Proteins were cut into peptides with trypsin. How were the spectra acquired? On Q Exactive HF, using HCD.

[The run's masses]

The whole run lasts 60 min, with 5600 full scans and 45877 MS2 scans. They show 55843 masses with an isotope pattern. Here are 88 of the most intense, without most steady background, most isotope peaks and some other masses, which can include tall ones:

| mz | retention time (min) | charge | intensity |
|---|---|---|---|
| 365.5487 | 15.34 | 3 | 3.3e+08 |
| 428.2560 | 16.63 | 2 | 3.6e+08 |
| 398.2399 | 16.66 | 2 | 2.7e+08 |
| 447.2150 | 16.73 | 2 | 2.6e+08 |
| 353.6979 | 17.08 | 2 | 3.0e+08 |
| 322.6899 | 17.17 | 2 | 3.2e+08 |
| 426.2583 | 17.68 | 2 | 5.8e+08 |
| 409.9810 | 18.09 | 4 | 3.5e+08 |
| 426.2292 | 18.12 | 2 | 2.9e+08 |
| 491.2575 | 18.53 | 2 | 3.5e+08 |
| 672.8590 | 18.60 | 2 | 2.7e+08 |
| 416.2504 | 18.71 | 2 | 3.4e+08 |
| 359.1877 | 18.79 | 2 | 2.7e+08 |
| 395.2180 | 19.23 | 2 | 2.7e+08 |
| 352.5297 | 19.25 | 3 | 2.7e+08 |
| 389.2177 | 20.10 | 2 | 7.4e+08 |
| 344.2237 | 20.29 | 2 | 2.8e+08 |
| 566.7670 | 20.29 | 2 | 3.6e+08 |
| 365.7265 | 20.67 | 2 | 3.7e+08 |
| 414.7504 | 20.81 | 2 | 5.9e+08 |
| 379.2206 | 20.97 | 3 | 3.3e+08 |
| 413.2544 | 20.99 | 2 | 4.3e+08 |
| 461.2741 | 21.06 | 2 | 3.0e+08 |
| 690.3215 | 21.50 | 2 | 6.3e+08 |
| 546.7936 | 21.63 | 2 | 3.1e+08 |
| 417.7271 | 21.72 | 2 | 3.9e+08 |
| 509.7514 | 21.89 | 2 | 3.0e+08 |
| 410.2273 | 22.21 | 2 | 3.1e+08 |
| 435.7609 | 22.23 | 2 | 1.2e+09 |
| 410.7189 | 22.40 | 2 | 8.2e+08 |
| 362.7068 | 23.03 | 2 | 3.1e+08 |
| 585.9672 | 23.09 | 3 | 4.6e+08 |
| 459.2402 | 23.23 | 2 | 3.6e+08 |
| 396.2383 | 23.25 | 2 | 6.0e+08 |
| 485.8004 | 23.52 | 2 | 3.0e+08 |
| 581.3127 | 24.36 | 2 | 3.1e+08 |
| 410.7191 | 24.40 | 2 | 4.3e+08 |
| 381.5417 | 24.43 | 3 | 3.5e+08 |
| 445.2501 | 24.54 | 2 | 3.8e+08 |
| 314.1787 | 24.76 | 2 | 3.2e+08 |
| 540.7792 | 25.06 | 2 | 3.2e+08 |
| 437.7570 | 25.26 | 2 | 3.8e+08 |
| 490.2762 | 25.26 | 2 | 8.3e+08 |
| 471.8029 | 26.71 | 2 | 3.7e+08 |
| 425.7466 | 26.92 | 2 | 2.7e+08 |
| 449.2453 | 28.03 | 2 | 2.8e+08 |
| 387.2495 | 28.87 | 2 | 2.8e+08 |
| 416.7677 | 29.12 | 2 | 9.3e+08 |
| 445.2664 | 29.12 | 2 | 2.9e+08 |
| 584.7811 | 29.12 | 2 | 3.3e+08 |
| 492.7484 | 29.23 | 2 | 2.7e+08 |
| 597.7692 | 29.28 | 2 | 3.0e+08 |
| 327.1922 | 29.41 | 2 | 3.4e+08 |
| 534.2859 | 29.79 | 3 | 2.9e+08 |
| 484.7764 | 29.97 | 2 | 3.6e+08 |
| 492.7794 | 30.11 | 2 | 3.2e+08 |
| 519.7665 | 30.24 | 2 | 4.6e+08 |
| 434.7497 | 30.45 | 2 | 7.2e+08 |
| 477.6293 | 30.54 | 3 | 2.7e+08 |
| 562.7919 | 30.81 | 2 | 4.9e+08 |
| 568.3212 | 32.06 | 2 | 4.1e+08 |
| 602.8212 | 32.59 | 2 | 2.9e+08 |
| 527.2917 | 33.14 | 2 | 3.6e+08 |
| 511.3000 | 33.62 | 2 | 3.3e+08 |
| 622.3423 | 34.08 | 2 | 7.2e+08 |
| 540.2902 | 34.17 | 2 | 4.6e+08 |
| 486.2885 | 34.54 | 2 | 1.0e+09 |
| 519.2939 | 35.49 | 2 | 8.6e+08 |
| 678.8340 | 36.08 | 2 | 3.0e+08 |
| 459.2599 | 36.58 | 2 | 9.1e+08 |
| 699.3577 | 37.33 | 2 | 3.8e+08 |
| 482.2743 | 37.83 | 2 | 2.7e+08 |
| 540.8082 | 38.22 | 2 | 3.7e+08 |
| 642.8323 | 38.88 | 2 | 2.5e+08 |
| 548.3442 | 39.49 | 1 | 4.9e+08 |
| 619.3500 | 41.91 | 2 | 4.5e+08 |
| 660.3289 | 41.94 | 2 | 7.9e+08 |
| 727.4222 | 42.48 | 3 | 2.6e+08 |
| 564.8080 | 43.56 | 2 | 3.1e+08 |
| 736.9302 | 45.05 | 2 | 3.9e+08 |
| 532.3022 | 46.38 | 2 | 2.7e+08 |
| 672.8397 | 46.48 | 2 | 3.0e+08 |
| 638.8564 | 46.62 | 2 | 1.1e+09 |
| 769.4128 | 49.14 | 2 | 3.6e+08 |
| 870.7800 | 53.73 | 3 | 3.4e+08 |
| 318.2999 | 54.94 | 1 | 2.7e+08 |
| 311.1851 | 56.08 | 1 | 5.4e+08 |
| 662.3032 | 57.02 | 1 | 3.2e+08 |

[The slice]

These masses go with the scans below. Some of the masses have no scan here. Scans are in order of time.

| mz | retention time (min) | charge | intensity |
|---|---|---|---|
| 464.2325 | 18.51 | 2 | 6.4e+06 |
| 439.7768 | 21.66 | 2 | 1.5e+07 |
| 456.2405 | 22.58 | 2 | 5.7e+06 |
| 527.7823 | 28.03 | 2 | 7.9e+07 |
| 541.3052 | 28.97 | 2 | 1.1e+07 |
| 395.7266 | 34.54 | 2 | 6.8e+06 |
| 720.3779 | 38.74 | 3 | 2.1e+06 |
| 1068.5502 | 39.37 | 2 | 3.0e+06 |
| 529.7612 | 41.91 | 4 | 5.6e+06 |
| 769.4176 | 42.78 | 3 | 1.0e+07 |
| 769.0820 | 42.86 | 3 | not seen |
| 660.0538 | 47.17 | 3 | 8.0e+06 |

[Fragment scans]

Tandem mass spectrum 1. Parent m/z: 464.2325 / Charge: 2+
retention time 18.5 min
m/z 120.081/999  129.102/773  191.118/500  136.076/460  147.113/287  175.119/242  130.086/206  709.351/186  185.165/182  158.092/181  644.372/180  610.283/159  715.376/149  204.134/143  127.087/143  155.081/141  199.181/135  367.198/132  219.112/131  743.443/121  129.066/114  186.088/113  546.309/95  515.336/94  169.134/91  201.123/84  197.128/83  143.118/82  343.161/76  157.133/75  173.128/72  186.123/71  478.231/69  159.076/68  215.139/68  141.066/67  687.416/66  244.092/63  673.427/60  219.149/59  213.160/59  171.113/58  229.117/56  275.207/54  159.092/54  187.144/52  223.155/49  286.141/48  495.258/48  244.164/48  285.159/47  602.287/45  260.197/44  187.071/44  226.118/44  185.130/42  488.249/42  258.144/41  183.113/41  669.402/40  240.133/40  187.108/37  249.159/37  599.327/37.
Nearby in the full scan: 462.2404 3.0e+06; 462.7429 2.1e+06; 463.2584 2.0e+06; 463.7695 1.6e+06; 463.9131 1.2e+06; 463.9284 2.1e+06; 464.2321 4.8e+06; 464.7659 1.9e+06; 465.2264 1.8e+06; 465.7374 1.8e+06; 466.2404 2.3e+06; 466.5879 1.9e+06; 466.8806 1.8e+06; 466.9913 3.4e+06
Peptide matches:
1. AFVDQYGK (near certain)
Assigned peaks: 120.081 F immonium, 129.102 y1-H2O, 130.086 y1-NH3, 136.076 Y immonium, 147.113 y1, 186.123 y2-H2O, 187.108 y2-NH3, 191.118 a2, 204.134 y2, 219.112 b2, 244.092 int(DQ), 343.161 int(VDQ), 367.198 y3, 478.231 y4-NH3, 495.258 y4, 610.283 y5, 709.351 y6

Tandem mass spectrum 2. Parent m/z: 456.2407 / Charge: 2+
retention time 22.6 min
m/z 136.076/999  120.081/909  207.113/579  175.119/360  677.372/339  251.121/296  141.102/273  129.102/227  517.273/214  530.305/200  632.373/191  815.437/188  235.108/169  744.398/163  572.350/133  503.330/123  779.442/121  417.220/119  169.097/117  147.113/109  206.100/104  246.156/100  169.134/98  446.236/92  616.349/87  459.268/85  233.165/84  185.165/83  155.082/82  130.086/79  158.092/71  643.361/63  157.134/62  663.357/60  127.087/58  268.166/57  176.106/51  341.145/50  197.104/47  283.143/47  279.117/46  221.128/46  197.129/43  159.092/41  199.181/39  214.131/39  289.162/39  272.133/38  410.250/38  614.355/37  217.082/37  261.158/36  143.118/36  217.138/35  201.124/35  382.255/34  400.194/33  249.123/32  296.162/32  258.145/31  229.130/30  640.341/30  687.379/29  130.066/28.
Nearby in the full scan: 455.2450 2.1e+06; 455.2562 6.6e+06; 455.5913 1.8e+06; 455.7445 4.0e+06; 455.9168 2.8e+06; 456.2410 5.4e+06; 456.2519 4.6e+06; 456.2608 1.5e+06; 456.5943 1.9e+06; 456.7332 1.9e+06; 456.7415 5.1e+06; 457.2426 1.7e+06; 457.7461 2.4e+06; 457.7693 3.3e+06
Peptide matches:
1. AYFLQNR (near certain)
Assigned peaks: 120.081 F immonium, 136.076 Y immonium, 158.092 y1-NH3, 175.119 y1, 207.113 a2, 233.165 int(FL-CO), 235.108 b2, 261.158 int(FL), 272.133 y2-NH3, 289.162 y2, 400.194 y3-NH3, 417.220 y3, 530.305 y4, 677.372 y5

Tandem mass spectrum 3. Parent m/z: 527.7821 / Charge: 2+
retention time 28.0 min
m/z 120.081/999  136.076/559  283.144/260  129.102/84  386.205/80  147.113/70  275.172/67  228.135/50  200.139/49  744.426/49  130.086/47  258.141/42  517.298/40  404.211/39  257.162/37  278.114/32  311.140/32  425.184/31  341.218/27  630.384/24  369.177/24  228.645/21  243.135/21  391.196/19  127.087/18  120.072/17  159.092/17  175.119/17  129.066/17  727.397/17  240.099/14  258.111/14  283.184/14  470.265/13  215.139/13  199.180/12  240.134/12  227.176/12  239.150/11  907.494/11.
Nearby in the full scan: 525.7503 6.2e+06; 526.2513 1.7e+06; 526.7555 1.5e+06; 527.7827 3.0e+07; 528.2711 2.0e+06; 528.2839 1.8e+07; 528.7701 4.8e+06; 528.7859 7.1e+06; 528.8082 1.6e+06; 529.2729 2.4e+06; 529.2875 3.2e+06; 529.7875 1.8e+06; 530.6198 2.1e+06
Peptide matches:
1. FYNLIEQK (near certain)
Assigned peaks: 120.081 F immonium, 129.102 y1-H2O, 130.086 y1-NH3, 136.076 Y immonium, 147.113 y1, 199.180 int(LI-CO), 200.139 int(NL-CO), 215.139 int(IE-CO), 227.176 int(LI), 228.135 int(NL), 240.099 int(EQ-H2O), 243.135 int(IE), 257.162 y2-H2O, 258.111 int(EQ), 275.172 y2, 278.114 int(YN), 283.144 a2, 311.140 b2, 341.218 int(NLI), 386.205 y3-H2O, 391.196 int(YNL), 404.211 y3, 425.184 b3, 470.265 int(NLIE), 517.298 y4, 630.384 y5, 727.397 y6-NH3, 744.426 y6, 907.494 y7

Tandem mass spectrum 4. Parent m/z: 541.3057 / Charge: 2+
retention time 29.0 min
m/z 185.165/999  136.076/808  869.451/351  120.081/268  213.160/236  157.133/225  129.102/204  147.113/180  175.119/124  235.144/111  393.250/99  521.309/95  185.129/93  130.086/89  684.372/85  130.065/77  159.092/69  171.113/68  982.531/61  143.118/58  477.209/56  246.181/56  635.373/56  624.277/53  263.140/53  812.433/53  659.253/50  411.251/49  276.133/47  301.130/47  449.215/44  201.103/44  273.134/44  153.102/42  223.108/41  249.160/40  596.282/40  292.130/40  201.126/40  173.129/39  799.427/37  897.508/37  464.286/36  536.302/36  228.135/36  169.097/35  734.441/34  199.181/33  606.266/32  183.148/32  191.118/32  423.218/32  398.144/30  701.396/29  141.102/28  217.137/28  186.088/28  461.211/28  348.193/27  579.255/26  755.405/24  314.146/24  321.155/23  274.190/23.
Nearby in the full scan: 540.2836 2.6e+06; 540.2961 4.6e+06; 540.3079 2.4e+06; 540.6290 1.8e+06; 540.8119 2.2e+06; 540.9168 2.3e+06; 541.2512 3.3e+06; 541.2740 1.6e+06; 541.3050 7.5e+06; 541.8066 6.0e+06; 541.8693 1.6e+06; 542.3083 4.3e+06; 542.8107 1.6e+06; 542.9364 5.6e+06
Peptide matches:
1. VLGGAYGAFVK (near certain)
Assigned peaks: 120.081 F immonium, 129.102 y1-H2O, 130.086 y1-NH3, 136.076 Y immonium, 143.118 int(LG-CO), 147.113 y1, 171.113 int(LG), 185.165 a2, 186.088 int(GGA), 213.160 b2, 228.135 int(LGG), 246.181 y2, 276.133 int(GAF), 292.130 int(GAY), 393.250 y3, 464.286 y4, 521.309 y5, 684.372 y6, 755.405 y7, 812.433 y8, 869.451 y9, 982.531 y10

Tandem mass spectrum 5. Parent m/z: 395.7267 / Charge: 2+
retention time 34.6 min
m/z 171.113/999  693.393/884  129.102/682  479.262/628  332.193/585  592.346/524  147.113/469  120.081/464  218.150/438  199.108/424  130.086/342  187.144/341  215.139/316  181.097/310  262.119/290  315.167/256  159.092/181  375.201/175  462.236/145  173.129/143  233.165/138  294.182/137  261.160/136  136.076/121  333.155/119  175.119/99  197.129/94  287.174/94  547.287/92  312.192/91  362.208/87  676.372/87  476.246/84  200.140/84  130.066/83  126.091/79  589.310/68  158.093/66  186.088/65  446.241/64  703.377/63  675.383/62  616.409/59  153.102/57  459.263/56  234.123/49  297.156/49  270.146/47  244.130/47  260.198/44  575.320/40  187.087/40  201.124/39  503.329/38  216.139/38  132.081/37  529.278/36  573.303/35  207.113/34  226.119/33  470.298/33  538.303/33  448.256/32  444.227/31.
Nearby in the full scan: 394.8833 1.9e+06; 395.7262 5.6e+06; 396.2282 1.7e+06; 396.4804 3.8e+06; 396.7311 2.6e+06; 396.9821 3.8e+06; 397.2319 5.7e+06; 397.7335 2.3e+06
Peptide matches:
1. ITFPNAK (toss-up)
Assigned peaks: 120.081 F immonium, 129.102 y1-H2O, 130.086 y1-NH3, 147.113 y1, 187.144 a2, 197.129 b2-H2O, 200.140 y2-H2O, 201.124 y2-NH3, 215.139 b2, 218.150 y2, 315.167 y3-NH3, 332.193 y3, 362.208 b3, 459.263 b4, 573.303 b5

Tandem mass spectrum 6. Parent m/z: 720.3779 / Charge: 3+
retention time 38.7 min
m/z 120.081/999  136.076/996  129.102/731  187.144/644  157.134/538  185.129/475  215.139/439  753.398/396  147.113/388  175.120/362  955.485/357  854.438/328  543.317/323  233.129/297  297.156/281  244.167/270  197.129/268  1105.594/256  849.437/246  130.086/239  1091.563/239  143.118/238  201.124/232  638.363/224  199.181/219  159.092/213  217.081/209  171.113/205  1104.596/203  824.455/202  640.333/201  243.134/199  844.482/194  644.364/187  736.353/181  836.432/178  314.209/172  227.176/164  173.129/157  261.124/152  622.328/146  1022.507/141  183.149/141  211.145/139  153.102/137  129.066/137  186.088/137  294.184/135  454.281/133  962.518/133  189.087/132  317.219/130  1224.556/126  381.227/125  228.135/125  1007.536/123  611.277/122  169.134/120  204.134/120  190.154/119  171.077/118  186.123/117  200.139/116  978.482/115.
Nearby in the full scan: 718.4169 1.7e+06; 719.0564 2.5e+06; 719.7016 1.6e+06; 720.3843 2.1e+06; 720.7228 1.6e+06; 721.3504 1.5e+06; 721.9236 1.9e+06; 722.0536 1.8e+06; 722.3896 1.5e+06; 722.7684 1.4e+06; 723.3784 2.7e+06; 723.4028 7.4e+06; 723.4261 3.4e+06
Peptide matches:
1. TDYEKLVLEITTDGSIHPK (near certain)
Assigned peaks: 129.102 y1-H2O, 130.086 y1-NH3, 136.076 Y immonium, 147.113 y1, 189.087 a2, 217.081 b2, 244.167 y2, 381.227 y3, 638.363 y6, 836.432 y8-H2O, 849.437 b7, 854.438 y8, 955.485 y9, 962.518 b8, 1091.563 b9

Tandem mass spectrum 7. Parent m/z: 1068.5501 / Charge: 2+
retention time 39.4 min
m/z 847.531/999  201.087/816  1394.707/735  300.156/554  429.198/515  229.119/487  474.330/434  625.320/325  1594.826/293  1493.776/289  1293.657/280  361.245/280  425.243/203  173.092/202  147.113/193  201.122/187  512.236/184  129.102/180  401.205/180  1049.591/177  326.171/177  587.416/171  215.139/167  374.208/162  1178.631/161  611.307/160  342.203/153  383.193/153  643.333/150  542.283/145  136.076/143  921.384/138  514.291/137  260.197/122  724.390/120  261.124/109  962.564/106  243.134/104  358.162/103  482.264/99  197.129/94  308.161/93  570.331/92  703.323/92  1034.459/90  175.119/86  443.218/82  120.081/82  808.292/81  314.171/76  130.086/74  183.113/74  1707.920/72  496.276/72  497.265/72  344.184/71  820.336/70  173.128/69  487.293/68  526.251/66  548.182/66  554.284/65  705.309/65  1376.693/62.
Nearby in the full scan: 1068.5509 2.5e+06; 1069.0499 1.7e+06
Peptide matches:
1. AEVELTVTDESDPYILTLK (near certain)
Assigned peaks: 129.102 y1-H2O, 130.086 y1-NH3, 136.076 Y immonium, 147.113 y1, 173.092 a2, 173.128 int(TV-CO), 183.113 int(TV-H2O), 197.129 int(LT-H2O), 201.087 b2, 201.122 int(TV), 215.139 int(LT), 229.119 int(EV), 243.134 int(EL), 260.197 y2, 261.124 int(PY), 300.156 b3, 326.171 int(ELT-H2O), 342.203 int(VEL), 344.184 int(ELT), 358.162 int(EVE), 361.245 y3, 374.208 int(PYI), 401.205 a4, 429.198 b4, 474.330 y4, 487.293 int(PYIL), 514.291 a5, 542.283 b5, 587.416 y5, 625.320 b6-H2O, 643.333 b6, 724.390 b7-H2O, 847.531 y7, 962.564 y8, 1049.591 y9, 1178.631 y10, 1293.657 y11, 1376.693 y12-H2O, 1394.707 y12, 1493.776 y13, 1594.826 y14, 1707.920 y15

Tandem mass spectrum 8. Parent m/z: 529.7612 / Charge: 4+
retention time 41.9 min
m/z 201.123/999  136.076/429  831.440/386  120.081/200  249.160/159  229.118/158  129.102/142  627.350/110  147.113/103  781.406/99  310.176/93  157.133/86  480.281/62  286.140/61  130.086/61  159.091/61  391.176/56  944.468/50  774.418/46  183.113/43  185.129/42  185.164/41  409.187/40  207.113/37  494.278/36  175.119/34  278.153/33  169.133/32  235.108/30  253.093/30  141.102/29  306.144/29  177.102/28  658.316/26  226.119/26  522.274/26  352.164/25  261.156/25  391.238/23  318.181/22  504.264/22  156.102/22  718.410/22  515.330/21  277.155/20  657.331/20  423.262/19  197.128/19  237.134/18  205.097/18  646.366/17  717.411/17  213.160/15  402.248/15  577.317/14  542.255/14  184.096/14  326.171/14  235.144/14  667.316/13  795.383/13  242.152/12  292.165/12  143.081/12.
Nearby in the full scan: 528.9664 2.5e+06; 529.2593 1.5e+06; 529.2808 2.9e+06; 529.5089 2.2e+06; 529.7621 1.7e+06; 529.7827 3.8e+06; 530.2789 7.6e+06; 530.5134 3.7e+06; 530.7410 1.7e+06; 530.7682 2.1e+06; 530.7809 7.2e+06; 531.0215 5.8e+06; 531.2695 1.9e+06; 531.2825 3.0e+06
Peptide matches:
1. IAAYVHDLASMFHSFYNK at M+2 (likely)
Assigned peaks: 120.081 F immonium, 129.102 y1-H2O, 130.086 y1-NH3, 136.076 Y immonium, 147.113 y1, 157.133 a2, 185.129 b2, 261.156 y2, 306.144 int(AAY), 352.164 int(VHD), 658.316 y5, 795.383 y6

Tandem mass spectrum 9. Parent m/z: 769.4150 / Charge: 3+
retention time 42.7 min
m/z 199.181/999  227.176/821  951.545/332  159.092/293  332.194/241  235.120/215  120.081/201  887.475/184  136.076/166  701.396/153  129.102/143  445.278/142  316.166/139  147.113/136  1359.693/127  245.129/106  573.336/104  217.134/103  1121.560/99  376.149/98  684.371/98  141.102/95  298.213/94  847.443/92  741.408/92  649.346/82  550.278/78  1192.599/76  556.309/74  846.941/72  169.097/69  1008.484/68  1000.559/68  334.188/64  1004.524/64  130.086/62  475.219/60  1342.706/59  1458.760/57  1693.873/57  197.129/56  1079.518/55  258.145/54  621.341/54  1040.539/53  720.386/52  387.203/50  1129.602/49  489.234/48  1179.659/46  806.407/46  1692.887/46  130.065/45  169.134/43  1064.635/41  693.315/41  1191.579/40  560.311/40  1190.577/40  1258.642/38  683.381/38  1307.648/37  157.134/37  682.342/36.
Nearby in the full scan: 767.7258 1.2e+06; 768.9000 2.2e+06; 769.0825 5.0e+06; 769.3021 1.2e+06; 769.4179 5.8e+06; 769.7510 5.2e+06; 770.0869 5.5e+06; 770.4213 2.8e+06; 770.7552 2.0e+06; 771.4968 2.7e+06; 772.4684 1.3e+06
Peptide matches:
1. LLAPFAPHVTEELWQQIGQK at M+1 (near certain)
Assigned peaks: 120.081 F immonium, 129.102 y1-H2O, 130.086 y1-NH3, 141.102 int(AP-CO), 147.113 y1, 159.092 W immonium, 169.097 int(AP), 199.181 a2, 217.134 int(PF-CO), 227.176 b2, 235.120 int(PH), 245.129 int(PF), 258.145 y2-NH3, 298.213 b3, 316.166 int(APF), 332.194 y3, 334.188 int(PHV), 387.203 int(APFA), 445.278 y4, 550.278 int(PFAPH), 556.309 y5-NH3, 573.336 y5, 649.346 int(PFAPHV), 684.371 y6-NH3, 701.396 y6, 846.941 y14²⁺, 847.443 y14²⁺ iso1, 887.475 y7, 1000.559 y8, 1004.524 y17²⁺, 1129.602 y9, 1258.642 y10, 1359.693 y11, 1458.760 y12, 1692.887 y14

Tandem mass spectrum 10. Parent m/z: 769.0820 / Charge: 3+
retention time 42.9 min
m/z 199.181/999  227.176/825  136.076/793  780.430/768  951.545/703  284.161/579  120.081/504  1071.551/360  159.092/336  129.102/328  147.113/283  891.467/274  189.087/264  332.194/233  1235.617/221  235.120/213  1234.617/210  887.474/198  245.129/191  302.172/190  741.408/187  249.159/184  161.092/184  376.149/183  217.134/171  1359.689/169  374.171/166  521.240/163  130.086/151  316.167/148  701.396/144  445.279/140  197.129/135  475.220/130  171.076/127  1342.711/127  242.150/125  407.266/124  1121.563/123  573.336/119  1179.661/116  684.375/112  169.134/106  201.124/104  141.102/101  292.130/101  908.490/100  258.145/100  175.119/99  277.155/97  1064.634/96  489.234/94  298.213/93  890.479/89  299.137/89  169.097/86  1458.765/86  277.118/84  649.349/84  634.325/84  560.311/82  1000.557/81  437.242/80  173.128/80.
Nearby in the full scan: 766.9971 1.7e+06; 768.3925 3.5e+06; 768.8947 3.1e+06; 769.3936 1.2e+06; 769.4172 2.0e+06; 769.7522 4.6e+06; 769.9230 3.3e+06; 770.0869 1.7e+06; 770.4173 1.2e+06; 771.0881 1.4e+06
Peptide matches:
1. LLAPFAPHVTEELWQQIGQK (near certain)
Assigned peaks: 120.081 F immonium, 129.102 y1-H2O, 130.086 y1-NH3, 147.113 y1, 159.092 W immonium, 199.181 a2, 227.176 b2, 258.145 y2-NH3, 298.213 b3, 316.167 int(APF), 332.194 y3, 445.279 y4, 573.336 y5, 649.349 int(PFAPHV), 684.375 y6-NH3, 701.396 y6, 887.474 y7, 1000.557 y8, 1071.551 b19-NH3²⁺, 1359.689 y11, 1458.765 y12
Likely also present: VPYDLPLPAGLMPR (2+, m/z 769.92): 175.119 y1, 197.129 b2, 475.220 b4, 741.408 y7, 951.545 y9, 1064.634 y10, 1179.661 y11

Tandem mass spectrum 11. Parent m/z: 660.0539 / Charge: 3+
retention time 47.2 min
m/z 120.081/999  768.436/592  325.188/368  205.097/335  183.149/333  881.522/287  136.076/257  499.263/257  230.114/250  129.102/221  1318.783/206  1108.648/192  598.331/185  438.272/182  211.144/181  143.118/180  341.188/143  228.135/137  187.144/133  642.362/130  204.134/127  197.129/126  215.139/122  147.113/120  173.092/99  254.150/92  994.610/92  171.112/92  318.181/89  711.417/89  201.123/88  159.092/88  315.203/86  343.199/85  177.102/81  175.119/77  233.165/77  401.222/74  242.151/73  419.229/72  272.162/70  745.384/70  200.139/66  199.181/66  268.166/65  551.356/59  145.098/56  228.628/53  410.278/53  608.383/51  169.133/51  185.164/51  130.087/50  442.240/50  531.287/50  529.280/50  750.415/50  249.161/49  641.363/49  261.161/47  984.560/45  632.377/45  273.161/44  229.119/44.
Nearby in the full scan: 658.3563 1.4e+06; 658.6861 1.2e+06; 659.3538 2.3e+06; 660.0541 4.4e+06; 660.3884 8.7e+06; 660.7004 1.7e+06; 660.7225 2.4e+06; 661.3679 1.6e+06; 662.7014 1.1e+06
Peptide matches:
1. FGLTAGLPINLLGLVGTHGK (near certain)
Assigned peaks: 120.081 F immonium, 129.102 y1-H2O, 130.087 y1-NH3, 143.118 int(GL-CO), 145.098 int(TA-CO), 147.113 y1, 171.112 int(GL), 173.092 int(TA), 177.102 a2, 183.149 int(LP-CO), 187.144 int(LT-CO), 197.129 int(LT-H2O), 200.139 int(IN-CO), 204.134 y2, 205.097 b2, 211.144 int(LP), 215.139 int(LT), 228.135 int(IN), 230.114 int(TAG), 242.151 int(AGL), 254.150 int(GLT-H2O), 268.166 int(GLP), 272.162 int(GLT), 318.181 b3, 325.188 int(PIN), 343.199 int(GLTA), 401.222 b4-H2O, 419.229 b4, 438.272 int(LPIN), 442.240 y4, 499.263 y5, 529.280 b6-H2O, 551.356 int(PINLL), 598.331 y6, 642.362 b7-H2O, 711.417 y7, 768.436 y8, 881.522 y9, 984.560 b10, 994.610 y10, 1108.648 y11, 1318.783 y13

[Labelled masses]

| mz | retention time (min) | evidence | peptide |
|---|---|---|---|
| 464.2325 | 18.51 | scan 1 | AFVDQYGK |
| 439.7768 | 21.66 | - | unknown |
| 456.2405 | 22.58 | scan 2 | AYFLQNR |
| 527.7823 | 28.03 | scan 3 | FYNLIEQK |
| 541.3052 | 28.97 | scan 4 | VLGGAYGAFVK |
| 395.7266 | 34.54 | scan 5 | ITFPNAK (only a guess) |
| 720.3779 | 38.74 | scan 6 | TDYEKLVLEITTDGSIHPK |
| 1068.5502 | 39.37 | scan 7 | AEVELTVTDESDPYILTLK |
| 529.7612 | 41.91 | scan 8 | IAAYVHDLASMFHSFYNK at M+2 (uncertain) |
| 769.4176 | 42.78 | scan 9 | LLAPFAPHVTEELWQQIGQK at M+1 |
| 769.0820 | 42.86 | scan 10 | LLAPFAPHVTEELWQQIGQK |
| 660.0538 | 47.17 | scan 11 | FGLTAGLPINLLGLVGTHGK |